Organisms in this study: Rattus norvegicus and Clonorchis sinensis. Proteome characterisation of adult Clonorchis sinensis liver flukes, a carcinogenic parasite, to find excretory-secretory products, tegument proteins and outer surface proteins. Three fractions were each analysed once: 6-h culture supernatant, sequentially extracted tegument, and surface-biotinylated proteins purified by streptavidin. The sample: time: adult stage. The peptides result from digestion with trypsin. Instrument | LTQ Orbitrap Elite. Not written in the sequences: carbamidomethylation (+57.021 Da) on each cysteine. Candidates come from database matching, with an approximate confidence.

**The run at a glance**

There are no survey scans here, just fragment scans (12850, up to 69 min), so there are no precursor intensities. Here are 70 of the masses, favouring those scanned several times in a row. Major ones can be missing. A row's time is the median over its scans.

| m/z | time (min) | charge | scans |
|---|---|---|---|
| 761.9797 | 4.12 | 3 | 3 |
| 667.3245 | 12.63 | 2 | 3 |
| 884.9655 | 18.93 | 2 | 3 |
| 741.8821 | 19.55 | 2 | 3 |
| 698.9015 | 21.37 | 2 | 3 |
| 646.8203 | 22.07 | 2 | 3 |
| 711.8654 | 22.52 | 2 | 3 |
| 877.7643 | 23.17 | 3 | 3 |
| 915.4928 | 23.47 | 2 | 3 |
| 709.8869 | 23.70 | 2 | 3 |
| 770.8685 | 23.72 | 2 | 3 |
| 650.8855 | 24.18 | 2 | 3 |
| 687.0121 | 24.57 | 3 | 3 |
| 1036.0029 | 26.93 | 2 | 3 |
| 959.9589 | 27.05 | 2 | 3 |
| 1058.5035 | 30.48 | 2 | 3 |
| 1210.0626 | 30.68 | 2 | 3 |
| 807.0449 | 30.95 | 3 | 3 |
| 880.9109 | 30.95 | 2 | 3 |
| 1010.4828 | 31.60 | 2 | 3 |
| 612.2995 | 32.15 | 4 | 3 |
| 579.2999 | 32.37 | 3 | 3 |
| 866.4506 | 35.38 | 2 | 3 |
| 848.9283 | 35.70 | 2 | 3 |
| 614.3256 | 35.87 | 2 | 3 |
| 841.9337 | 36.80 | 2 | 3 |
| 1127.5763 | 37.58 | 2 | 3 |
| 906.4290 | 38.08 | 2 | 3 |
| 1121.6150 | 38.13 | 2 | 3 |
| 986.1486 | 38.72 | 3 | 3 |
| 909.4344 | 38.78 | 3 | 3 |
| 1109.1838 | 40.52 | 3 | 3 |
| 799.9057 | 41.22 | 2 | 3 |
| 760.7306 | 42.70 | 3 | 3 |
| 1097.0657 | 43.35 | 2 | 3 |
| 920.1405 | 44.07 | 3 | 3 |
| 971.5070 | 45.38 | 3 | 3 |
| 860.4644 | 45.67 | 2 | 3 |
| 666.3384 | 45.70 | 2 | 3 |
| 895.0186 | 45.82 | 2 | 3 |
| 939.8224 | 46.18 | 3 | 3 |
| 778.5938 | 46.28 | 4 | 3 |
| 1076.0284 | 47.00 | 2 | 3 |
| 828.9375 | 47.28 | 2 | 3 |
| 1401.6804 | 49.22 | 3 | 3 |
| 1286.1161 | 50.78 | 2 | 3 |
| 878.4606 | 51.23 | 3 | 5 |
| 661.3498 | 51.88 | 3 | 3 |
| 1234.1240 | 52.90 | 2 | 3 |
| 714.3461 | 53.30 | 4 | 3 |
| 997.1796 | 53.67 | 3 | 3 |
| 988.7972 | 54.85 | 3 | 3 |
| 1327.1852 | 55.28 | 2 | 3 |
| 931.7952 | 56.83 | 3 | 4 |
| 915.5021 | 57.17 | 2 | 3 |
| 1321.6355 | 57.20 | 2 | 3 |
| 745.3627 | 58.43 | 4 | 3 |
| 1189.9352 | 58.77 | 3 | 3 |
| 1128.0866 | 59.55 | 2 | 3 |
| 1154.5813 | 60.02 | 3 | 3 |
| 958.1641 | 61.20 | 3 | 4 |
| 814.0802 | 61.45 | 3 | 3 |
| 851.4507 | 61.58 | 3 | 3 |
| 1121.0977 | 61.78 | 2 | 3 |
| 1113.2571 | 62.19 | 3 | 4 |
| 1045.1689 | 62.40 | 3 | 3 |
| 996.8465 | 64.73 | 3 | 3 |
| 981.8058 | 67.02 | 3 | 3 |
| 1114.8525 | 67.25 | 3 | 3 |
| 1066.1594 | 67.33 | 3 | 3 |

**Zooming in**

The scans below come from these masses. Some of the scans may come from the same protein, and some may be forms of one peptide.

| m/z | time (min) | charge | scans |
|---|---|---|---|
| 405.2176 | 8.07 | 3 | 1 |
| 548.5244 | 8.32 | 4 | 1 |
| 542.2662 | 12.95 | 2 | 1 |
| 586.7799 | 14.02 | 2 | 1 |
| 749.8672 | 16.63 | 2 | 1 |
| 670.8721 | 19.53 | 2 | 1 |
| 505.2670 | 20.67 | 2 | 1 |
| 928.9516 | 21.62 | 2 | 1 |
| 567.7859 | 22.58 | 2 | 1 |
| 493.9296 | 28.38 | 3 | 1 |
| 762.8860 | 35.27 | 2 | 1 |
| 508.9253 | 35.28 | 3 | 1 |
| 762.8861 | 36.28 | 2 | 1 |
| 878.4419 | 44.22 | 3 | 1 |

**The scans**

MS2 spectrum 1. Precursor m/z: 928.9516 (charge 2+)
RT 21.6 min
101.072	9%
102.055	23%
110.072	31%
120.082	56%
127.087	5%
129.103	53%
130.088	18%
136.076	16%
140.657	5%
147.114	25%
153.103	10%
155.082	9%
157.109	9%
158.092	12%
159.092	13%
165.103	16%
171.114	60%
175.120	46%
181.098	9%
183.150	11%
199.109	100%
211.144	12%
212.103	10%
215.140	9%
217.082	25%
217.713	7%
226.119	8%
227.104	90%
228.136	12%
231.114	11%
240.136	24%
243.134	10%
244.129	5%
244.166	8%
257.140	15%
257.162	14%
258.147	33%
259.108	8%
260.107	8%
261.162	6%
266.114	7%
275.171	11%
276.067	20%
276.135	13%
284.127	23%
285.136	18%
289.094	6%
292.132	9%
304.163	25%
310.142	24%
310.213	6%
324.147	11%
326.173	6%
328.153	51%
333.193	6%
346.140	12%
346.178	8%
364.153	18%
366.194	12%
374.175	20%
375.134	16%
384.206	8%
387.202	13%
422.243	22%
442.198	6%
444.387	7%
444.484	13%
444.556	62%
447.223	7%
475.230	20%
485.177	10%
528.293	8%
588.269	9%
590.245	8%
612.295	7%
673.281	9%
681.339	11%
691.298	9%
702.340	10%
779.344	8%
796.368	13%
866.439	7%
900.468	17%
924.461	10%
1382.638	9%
Peak labels: 101.072 immonium Q; 102.055 immonium E; 120.082 immonium F; 129.103 y1-H2O; 130.088 y1-NH3; 147.114 y1; 171.114 a2; 181.098 b2-H2O; 199.109 b2; 257.162 y2-H2O; 258.147 y2-NH3; 275.171 y2; 310.142 b3-H2O; 328.153 b3; 346.140 int. EFS-H2O; 364.153 int. EFS; 374.175 int. PEF; 375.134 int. DCV; 422.243 y3; 590.245 int. PEFSE; 673.281 b6-H2O; 681.339 y5; 691.298 b6; 779.344 y6-NH3; 796.368 y6; 924.461 y7; 1382.638 y11
Rank 1: TPEFSEIEKDCVFQK, firm, 99%
Protein: 3-hydroxyacyl-CoA dehydrogenase type-2, variant 2 (CSKR_110410, A0A8T1MNS6)

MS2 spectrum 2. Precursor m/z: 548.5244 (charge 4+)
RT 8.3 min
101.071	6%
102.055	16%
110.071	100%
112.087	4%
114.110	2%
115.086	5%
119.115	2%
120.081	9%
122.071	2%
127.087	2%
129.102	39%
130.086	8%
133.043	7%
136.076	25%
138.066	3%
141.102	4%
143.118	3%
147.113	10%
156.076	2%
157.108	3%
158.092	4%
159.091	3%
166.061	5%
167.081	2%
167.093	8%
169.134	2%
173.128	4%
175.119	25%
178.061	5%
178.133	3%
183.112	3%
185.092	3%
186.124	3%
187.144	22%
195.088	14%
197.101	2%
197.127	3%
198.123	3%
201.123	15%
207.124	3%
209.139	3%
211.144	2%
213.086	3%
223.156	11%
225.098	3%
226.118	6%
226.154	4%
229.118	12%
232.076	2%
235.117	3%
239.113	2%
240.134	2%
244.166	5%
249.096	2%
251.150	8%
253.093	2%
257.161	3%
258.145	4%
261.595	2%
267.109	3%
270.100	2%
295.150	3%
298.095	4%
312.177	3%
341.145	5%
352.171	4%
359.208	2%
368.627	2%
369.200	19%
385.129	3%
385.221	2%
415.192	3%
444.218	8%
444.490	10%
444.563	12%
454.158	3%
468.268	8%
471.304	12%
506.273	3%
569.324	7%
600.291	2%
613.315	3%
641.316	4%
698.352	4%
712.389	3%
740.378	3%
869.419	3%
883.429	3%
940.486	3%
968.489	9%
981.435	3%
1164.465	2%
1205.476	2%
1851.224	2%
Peak labels: 101.071 immonium Q; 102.055 immonium E; 110.071 immonium H; 112.087 immonium R-NH3; 136.076 immonium Y; 157.108 y1-H2O; 158.092 y1-NH3; 175.119 y1; 201.123 a2; 229.118 b2; 240.134 int. TVG-H2O; 258.145 int. TVG; 295.150 y8 3+; 312.177 y2; 341.145 int. PQD; 352.171 y3-NH3; 369.200 y3; 468.268 y4; 506.273 int. VYSR; 569.324 y5; 698.352 y6; 883.429 y8; 968.489 b8; 981.435 y9-NH3
Rank 1: VEVYSRPHPQDGQETVGHR, firm, 99%
Protein: TNF receptor-associated protein 1 (CLF_100803, G7Y4A3)

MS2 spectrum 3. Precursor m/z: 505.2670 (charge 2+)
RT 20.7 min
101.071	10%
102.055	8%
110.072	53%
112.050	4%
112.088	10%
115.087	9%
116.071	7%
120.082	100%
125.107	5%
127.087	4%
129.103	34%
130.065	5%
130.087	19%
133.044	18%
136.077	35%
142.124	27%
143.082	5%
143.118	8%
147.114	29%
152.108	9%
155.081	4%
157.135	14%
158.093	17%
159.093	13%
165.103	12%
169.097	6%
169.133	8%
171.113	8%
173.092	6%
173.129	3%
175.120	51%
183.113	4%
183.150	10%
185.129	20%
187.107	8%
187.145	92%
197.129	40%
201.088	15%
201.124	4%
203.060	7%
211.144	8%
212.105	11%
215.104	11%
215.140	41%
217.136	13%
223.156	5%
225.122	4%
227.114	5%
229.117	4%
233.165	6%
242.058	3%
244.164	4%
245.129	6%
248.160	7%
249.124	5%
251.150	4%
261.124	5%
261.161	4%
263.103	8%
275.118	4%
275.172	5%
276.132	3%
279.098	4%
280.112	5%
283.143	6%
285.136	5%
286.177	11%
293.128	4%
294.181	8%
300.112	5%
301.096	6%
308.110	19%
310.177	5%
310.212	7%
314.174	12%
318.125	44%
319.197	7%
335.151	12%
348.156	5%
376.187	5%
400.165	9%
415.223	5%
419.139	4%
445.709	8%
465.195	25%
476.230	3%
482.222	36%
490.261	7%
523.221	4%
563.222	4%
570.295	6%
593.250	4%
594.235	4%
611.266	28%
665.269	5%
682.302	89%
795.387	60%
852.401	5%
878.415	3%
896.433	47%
Peak labels: 102.055 immonium E; 112.088 immonium R-NH3; 120.082 immonium F; 133.044 immonium C(cam); 157.135 int. LA-CO; 158.093 y1-NH3; 173.092 int. AE-CO; 175.120 y1; 185.129 int. LA; 187.145 a2; 197.129 b2-H2O; 201.088 int. AE; 215.140 b2; 280.112 int. FC-CO; 286.177 int. TLA; 308.110 int. FC; 310.212 b3-H2O; 314.174 int. LAE; 318.125 y2-NH3; 335.151 y2; 348.156 int. AEF; 415.223 int. TLAE; 465.195 y3-NH3; 482.222 y3; 593.250 y4-H2O; 594.235 y4-NH3; 611.266 y4; 665.269 y5-NH3; 682.302 y5; 795.387 y6; 896.433 y7
Rank 1: ITLAEFCR, firm, 99%
Protein: Tegument antigen (CSKR_100329, A0A8T1MJ79)

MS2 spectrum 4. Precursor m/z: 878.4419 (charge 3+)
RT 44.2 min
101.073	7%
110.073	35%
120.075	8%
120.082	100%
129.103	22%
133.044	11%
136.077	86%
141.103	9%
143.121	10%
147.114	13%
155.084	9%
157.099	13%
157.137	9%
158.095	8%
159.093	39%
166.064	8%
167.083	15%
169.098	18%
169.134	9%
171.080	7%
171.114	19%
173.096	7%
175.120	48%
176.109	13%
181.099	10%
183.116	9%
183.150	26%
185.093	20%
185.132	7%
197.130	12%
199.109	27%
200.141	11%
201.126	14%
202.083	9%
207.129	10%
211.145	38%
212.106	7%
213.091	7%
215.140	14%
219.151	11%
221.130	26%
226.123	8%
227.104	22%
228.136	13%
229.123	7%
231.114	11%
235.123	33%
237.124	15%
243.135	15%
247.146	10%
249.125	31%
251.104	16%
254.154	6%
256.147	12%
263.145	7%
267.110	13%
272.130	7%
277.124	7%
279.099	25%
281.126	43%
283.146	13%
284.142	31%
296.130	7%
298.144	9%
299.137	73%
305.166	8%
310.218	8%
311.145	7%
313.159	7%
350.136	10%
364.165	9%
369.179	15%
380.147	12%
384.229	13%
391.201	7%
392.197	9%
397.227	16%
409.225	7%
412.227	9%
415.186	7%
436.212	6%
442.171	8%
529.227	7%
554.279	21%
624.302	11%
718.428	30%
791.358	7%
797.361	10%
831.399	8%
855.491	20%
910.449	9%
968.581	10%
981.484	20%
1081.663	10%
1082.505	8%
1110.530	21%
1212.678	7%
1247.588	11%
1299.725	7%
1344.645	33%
Peak labels: no ion series assigned
Rank 1: no peptide assigned

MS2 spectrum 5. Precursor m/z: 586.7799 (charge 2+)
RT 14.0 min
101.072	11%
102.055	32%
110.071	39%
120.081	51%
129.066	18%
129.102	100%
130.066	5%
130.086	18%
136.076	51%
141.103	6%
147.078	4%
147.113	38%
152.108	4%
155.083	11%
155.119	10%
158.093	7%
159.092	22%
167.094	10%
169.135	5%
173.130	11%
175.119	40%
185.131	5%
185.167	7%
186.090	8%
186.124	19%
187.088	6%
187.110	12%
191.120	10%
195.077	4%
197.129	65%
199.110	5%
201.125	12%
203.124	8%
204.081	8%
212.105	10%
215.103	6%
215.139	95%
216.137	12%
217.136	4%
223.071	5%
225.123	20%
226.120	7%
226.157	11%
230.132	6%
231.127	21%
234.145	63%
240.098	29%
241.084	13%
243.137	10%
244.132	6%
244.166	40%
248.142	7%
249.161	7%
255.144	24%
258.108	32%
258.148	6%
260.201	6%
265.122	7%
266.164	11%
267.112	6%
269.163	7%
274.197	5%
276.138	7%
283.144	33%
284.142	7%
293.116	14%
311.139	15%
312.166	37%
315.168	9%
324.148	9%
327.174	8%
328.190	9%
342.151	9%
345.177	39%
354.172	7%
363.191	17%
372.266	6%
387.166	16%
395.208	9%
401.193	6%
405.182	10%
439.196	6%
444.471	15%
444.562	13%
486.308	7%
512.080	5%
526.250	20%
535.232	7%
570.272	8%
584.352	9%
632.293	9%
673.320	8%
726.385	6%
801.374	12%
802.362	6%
Peak labels: 101.072 immonium Q; 102.055 a1; 120.081 immonium F; 129.102 y1-H2O; 130.086 y1-NH3; 136.076 immonium Y; 147.113 y1; 215.139 a2; 216.137 y2-H2O; 225.123 b2-H2O; 234.145 y2; 243.137 b2; 345.177 y3-H2O; 363.191 y3; 401.193 y6 2+; 439.196 int. QFY; 526.250 y4; 673.320 y5; 801.374 y6
Rank 1: ELEQFYESK, firm, 99%
Protein: Tegument antigen (CSKR_100329, A0A8T1MJ79)

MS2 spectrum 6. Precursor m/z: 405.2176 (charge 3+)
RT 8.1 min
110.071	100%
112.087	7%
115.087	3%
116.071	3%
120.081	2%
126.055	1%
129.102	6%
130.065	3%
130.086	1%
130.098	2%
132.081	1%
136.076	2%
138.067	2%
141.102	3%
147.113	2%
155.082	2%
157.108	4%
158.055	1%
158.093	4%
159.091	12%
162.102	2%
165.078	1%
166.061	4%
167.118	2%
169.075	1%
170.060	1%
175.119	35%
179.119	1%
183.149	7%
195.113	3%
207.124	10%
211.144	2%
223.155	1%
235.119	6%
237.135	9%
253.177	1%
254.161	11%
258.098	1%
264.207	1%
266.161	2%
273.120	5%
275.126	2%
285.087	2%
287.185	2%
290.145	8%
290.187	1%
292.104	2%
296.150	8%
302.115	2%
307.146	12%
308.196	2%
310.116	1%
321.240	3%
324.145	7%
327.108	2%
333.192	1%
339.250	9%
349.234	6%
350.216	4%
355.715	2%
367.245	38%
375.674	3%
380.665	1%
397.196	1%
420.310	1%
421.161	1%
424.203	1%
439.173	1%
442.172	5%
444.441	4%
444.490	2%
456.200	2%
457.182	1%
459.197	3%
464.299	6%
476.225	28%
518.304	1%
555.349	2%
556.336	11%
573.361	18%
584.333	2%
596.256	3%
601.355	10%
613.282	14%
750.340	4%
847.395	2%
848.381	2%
Peak labels: 110.071 immonium H; 112.087 immonium R-NH3; 157.108 y1-H2O; 158.093 y1-NH3; 159.091 immonium W; 175.119 y1; 183.149 int. PL-CO; 207.124 int. PH-CO; 211.144 int. PL; 235.119 int. PH; 237.135 b2-NH3; 254.161 b2; 273.120 y2-NH3; 275.126 int. HH; 290.145 y2; 296.150 int. HW-CO; 302.115 int. WD; 307.146 y4 2+; 308.196 int. PLP; 324.145 int. HW; 339.250 a3; 349.234 b3-H2O; 350.216 b3-NH3; 367.245 b3; 375.674 y5 2+; 424.203 y6 2+; 439.173 int. HWD; 459.197 y3-NH3; 464.299 b4; 476.225 y3; 573.361 a5; 584.333 b5-NH3; 596.256 y4-NH3; 601.355 b5; 613.282 y4; 750.340 y5; 847.395 y6
Rank 1: RPLPHHWDR, firm, 99%
Protein: Serine/threonine-protein phosphatase cpped1 (CSKR_114231, A0A3R7DG55)

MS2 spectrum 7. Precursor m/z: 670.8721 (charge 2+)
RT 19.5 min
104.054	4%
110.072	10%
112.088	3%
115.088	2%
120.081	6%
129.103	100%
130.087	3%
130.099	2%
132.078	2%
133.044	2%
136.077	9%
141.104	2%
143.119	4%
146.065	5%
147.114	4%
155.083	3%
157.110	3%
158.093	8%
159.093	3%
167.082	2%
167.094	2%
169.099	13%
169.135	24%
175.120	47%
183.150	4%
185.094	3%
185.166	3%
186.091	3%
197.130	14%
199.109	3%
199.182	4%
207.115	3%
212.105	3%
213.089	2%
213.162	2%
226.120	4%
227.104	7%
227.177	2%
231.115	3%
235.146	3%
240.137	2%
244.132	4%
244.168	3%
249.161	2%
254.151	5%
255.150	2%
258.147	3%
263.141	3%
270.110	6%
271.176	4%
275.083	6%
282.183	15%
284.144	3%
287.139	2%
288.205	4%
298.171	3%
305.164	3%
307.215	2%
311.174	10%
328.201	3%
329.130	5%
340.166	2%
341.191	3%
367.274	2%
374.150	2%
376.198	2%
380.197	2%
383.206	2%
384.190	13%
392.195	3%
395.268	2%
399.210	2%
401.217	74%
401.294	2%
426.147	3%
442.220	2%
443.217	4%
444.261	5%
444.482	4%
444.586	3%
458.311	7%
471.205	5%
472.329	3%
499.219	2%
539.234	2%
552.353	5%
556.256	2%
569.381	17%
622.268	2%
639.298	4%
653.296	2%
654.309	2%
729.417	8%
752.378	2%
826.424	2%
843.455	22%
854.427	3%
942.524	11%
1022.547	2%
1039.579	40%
Peak labels: 104.054 immonium M; 112.088 immonium R-NH3; 133.044 immonium C(cam); 146.065 a1; 157.110 y1-H2O; 158.093 y1-NH3; 175.120 y1; 271.176 y2-NH3; 282.183 int. PAL; 284.144 b2-H2O; 288.205 y2; 311.174 int. PVN; 329.130 int. CPA; 374.150 int. VNC; 395.268 int. PALL; 399.210 b3; 401.294 y3; 471.205 int. PVNC; 472.329 y4; 552.353 y5-NH3; 569.381 y5; 639.298 int. PVNCPA; 729.417 y6; 826.424 y7-NH3; 843.455 y7; 942.524 y8; 1022.547 y9-NH3; 1039.579 y9
Rank 1: [Acetyl]-MKPVNCPALLR, fair, 75% / MK[Acetyl]PVNCPALLR, speculative, 20%
Too few site-determining ions to place the modification firmly.
Protein: Serine/threonine-protein phosphatase cpped1 (CSKR_114231, A0A3R7DG55)

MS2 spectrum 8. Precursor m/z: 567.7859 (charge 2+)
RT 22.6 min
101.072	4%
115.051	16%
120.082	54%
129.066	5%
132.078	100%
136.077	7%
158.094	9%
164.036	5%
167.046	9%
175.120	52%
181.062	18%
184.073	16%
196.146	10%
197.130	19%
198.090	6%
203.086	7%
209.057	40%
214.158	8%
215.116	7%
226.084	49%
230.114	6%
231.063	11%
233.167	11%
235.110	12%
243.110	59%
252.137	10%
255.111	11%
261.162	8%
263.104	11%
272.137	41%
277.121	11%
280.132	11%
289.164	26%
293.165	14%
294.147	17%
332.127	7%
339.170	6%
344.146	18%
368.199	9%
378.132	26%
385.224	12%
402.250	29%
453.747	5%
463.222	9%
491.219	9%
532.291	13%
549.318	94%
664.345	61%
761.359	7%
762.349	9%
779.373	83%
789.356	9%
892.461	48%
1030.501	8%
Peak labels: 101.072 immonium Q; 120.082 immonium F; 158.094 y1-NH3; 175.120 y1; 215.116 a2; 226.084 b2-NH3; 231.063 int. DD; 233.167 int. FL-CO; 235.110 int. DF-CO; 243.110 b2; 261.162 int. FL; 263.104 int. DF; 272.137 y2-NH3; 289.164 y2; 339.170 b3-NH3; 344.146 int. IDD; 378.132 int. DDF; 385.224 y3-NH3; 402.250 y3; 491.219 int. IDDF; 532.291 y4-NH3; 549.318 y4; 664.345 y5; 761.359 y6-H2O; 762.349 y6-NH3; 779.373 y6; 892.461 y7
Rank 1: NQIDDFLNR, firm, 99%
Protein: Tegument antigen (CSKR_100329, A0A8T1MJ79)

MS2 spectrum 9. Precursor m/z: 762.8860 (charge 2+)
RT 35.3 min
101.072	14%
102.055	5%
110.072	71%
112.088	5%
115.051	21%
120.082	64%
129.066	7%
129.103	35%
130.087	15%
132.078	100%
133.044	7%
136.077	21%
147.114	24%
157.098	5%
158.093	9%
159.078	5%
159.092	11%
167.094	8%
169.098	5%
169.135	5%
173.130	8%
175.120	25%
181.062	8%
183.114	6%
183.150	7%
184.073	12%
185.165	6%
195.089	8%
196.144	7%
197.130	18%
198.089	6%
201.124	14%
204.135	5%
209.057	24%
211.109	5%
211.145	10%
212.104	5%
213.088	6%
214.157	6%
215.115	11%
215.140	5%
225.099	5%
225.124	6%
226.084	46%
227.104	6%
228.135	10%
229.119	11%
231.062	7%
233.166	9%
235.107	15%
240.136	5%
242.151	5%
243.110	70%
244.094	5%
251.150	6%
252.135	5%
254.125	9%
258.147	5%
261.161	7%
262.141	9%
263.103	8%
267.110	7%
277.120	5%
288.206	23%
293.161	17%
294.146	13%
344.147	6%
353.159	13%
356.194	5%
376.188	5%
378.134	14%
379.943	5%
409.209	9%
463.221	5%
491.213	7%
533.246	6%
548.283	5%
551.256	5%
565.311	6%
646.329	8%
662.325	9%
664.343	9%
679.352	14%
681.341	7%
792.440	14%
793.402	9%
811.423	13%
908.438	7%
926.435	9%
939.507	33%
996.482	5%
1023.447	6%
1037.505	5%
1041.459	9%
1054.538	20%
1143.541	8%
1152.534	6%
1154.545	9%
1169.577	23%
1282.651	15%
Relative to scan 8, the neutral mass is about 390.20 Da heavier. The peaks in common include that scan's b2. Moved by the same mass: that scan's y1 to 565.311 (y4 here), y2 to 679.352 (y5 here), y3 to 792.440 (y6 here), y4 to 939.507 (y7 here), y5 to 1054.538 (y8 here).
Peak labels: 101.072 immonium Q; 112.088 immonium R-NH3; 120.082 immonium F; 129.103 y1-H2O; 130.087 y1-NH3; 147.114 y1; 215.115 a2; 225.099 b2-H2O; 226.084 b2-NH3; 243.110 b2; 262.141 y2; 344.147 int. IDD; 356.194 b3; 376.188 int. DFL; 409.209 y3; 491.213 int. IDDF; 533.246 int. NRFD; 548.283 y4-NH3; 565.311 y4; 662.325 y5-NH3; 679.352 y5; 792.440 y6; 939.507 y7; 1037.505 y8-NH3; 1054.538 y8; 1152.534 y9-NH3; 1282.651 y10
Rank 1: NQIDDFLNRFDK, firm, 99%
Protein: Tegument antigen (CSKR_100329, A0A8T1MJ79)

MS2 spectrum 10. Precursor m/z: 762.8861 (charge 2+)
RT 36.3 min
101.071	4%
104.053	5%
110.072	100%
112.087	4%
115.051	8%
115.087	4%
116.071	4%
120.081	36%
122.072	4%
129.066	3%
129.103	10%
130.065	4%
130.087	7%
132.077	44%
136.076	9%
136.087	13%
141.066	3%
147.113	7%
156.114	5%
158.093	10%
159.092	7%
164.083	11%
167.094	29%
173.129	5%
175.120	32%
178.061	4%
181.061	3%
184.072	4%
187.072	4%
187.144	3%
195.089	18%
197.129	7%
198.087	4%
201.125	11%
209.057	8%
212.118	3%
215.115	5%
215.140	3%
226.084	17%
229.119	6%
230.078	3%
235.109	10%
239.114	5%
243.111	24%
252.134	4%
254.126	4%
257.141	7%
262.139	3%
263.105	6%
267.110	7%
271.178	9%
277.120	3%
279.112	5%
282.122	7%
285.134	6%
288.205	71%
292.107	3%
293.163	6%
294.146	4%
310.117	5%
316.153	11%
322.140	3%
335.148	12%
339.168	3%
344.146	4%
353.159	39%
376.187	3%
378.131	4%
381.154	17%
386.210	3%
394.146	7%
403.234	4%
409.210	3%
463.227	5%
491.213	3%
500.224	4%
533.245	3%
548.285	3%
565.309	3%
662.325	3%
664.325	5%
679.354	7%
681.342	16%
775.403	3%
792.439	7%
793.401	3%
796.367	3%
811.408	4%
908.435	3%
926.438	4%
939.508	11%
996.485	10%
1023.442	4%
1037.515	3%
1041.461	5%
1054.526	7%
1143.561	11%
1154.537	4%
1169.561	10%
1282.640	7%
Same precursor as scan 9. Recurring here: scan 9's y2, y3, y4, y5, y6, y7, y8 and y10.
Peak labels: 101.071 immonium Q; 112.087 immonium R-NH3; 120.081 immonium F; 129.103 y1-H2O; 130.087 y1-NH3; 147.113 y1; 215.115 a2; 226.084 b2-NH3; 243.111 b2; 262.139 y2; 339.168 b3-NH3; 409.210 y3; 548.285 y4-NH3; 565.309 y4; 662.325 y5-NH3; 679.354 y5; 775.403 y6-NH3; 792.439 y6; 939.508 y7; 1037.515 y8-NH3; 1054.526 y8; 1169.561 y9; 1282.640 y10
Rank 1: NQIDDFLNRFDK, firm, 99%
Protein: Tegument antigen (CSKR_100329, A0A8T1MJ79)

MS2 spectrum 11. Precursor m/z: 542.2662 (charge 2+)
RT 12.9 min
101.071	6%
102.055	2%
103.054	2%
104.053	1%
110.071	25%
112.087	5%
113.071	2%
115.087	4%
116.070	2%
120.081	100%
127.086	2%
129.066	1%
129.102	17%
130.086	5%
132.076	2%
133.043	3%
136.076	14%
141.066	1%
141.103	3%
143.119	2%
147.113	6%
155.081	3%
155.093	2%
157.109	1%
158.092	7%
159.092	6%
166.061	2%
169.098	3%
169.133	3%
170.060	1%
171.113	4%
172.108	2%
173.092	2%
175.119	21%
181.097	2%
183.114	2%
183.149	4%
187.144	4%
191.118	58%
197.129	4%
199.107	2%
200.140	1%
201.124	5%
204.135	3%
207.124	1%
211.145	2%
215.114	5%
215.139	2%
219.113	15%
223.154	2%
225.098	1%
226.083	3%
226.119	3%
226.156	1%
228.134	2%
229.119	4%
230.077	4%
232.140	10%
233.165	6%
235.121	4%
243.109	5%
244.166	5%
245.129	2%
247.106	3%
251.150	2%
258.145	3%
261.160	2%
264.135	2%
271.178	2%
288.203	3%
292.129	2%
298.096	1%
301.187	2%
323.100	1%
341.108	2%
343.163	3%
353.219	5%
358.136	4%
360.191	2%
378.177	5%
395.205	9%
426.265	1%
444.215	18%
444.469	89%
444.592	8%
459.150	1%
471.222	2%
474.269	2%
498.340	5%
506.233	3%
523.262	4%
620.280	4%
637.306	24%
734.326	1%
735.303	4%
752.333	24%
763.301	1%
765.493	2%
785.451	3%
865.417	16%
Peak labels: 101.071 immonium Q; 112.087 immonium R-NH3; 120.081 immonium F; 136.076 immonium Y; 157.109 y1-H2O; 158.092 y1-NH3; 175.119 y1; 191.118 a2; 201.124 int. LD-CO; 215.114 y2-NH3; 219.113 b2; 229.119 int. LD; 230.077 int. DN; 232.140 y2; 233.165 int. FL-CO; 243.109 int. NQ; 261.160 int. FL; 264.135 int. QY-CO; 292.129 int. QY; 343.163 int. LDN; 358.136 int. DNQ; 378.177 y3-NH3; 395.205 y3; 471.222 int. LDNQ; 506.233 y4-NH3; 523.262 y4; 620.280 y5-NH3; 637.306 y5; 734.326 y6-H2O; 735.303 y6-NH3; 752.333 y6; 865.417 y7
Rank 1: AFLDNQYGR, firm, 99%
Protein: Tegument antigen (CSKR_100329, A0A8T1MJ79)

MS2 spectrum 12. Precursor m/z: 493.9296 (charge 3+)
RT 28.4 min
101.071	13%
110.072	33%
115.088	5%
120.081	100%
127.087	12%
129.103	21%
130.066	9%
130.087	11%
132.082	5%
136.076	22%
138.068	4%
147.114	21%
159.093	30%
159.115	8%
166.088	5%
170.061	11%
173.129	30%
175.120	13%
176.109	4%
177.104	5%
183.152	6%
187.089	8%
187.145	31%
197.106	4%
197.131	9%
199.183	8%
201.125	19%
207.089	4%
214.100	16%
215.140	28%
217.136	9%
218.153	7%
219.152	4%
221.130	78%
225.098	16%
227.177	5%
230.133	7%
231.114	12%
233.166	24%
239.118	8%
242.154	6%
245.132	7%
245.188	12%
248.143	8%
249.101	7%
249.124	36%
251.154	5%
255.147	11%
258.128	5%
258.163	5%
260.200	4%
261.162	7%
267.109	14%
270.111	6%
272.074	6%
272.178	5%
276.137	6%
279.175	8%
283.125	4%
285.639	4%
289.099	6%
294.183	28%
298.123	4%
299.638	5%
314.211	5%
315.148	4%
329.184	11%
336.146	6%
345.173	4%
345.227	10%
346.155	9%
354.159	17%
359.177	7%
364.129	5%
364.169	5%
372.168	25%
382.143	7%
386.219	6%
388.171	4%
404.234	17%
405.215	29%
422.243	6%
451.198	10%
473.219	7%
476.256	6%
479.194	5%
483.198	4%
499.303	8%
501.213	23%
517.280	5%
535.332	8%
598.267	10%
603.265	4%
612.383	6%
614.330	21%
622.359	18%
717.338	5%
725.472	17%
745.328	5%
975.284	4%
Peak labels: 101.071 immonium Q; 110.072 immonium H; 120.081 immonium F; 129.103 y1-H2O; 130.087 y1-NH3; 147.114 y1; 294.183 y2; 299.638 b5 2+; 314.211 int. LSI; 329.184 int. SIQ; 354.159 b3-H2O; 364.169 b6-H2O 2+; 372.168 b3; 404.234 y3-H2O; 405.215 y3-NH3; 422.243 y3; 451.198 int. SHEP; 473.219 a4; 476.256 int. SIQF; 483.198 b4-H2O; 501.213 b4; 535.332 y4; 598.267 b5; 614.330 y10-H2O 2+; 622.359 y5; 717.338 a6; 745.328 b6
Rank 1: FSHEPFLSIQFK, firm, 99%
Protein: Tegument antigen (CSKR_100329, A0A8T1MJ79)

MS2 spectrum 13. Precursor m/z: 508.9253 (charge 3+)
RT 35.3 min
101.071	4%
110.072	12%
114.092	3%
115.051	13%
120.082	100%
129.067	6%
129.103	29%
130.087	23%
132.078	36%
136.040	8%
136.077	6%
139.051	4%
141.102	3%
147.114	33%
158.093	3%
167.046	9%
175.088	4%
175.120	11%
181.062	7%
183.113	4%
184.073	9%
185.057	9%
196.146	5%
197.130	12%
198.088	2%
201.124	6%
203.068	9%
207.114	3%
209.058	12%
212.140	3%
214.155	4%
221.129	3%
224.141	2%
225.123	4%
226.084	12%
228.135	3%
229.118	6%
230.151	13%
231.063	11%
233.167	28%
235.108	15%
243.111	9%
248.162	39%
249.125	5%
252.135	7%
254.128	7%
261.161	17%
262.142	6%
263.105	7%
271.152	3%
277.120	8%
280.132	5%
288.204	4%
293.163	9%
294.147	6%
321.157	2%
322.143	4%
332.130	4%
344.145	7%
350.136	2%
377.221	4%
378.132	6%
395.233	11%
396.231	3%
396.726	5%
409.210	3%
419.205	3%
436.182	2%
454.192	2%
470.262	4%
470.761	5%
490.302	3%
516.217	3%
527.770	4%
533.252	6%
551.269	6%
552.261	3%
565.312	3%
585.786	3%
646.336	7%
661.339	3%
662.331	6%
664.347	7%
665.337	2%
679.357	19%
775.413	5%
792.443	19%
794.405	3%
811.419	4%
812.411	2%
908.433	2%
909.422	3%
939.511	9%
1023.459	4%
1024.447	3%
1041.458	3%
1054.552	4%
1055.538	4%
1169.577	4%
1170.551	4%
Same neutral mass as scan 9, at another charge and at about the same time. The peaks in common include scan 9's y1, y2, y3, y4, y5, y6, y7 and y8.
Peak labels: 101.071 immonium Q; 120.082 immonium F; 129.103 y1-H2O; 130.087 y1-NH3; 147.114 y1; 226.084 b2-NH3; 243.111 b2; 262.142 y2; 378.132 int. DDF; 396.726 y6 2+; 409.210 y3; 419.205 int. RFD; 454.192 b4-NH3; 470.262 y7 2+; 470.761 y7 2+ iso1; 527.770 y8 2+; 533.252 int. NRFD; 565.312 y4; 661.339 y5-H2O; 662.331 y5-NH3; 679.357 y5; 775.413 y6-NH3; 792.443 y6; 939.511 y7; 1054.552 y8; 1169.577 y9
Rank 1: NQIDDFLNRFDK, firm, 99%
Protein: Tegument antigen (CSKR_100329, A0A8T1MJ79)

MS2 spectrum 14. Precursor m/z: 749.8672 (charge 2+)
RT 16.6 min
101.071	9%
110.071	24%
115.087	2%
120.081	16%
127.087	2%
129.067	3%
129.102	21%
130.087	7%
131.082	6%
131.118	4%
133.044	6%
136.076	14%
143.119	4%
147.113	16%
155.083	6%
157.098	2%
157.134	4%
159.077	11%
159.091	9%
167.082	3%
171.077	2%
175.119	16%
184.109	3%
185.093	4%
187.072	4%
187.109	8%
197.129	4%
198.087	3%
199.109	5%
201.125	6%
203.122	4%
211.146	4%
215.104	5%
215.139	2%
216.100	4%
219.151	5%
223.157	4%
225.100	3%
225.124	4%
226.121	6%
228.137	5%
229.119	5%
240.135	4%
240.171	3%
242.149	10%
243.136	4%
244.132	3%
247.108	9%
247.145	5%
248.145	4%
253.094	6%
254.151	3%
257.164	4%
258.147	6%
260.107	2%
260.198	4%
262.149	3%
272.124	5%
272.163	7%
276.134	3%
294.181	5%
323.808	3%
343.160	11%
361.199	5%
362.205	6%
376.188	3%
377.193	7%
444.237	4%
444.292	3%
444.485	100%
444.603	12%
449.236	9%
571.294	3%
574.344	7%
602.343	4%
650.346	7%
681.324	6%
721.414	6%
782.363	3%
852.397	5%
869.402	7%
Peak labels: 101.071 immonium Q; 129.102 y1-H2O; 130.087 y1-NH3; 131.082 a2; 147.113 y1; 159.077 b2; 254.151 b3-H2O; 258.147 y2-NH3; 272.163 b3; 362.205 y3; 449.236 y4; 681.324 y6; 782.363 y7; 869.402 y8
Rank 1: SAIQMVSTTMSSQK, firm, 99%
Protein: Tegument antigen (CSKR_100329, A0A8T1MJ79)

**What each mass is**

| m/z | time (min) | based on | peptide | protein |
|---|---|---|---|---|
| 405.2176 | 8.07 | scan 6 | RPLPHHWDR | Serine/threonine-protein phosphatase cpped1 (A0A3R7DG55) |
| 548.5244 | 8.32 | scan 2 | VEVYSRPHPQDGQETVGHR | TNF receptor-associated protein 1 (G7Y4A3) |
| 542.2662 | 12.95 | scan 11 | AFLDNQYGR | Tegument antigen (A0A8T1MJ79) |
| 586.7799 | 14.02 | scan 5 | ELEQFYESK | Tegument antigen (A0A8T1MJ79) |
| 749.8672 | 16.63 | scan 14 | SAIQMVSTTMSSQK | Tegument antigen (A0A8T1MJ79) |
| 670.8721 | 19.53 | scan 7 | [Acetyl]-MKPVNCPALLR (site uncertain) | Serine/threonine-protein phosphatase cpped1 (A0A3R7DG55) |
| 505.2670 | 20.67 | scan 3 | ITLAEFCR | Tegument antigen (A0A8T1MJ79) |
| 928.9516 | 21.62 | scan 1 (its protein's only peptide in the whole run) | TPEFSEIEKDCVFQK | 3-hydroxyacyl-CoA dehydrogenase type-2, variant 2 (A0A8T1MNS6) (rests on one peptide) |
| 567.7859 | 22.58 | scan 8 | NQIDDFLNR | Tegument antigen (A0A8T1MJ79) |
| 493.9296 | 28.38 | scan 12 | FSHEPFLSIQFK | Tegument antigen (A0A8T1MJ79) |
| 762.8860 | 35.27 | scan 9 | NQIDDFLNRFDK | Tegument antigen (A0A8T1MJ79) |
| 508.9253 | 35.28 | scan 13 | NQIDDFLNRFDK | Tegument antigen (A0A8T1MJ79) |
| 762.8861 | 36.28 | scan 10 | NQIDDFLNRFDK | Tegument antigen (A0A8T1MJ79) |
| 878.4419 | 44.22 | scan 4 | unassigned | - |

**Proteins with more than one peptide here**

- Scans 3, 5, 8, 9, 10, 11, 12, 13 and 14: 7 peptides of Tegument antigen (CSKR_100329, A0A8T1MJ79). These scans cover residues 26-34, 39-50, 56-63, 92-105, 136-144 and 159-170 of its 184 residues.
- Scans 6 and 7: 2 peptides of Serine/threonine-protein phosphatase cpped1 (CSKR_114231, A0A3R7DG55). These scans cover residues 1-11 and 51-59 of its 770 residues.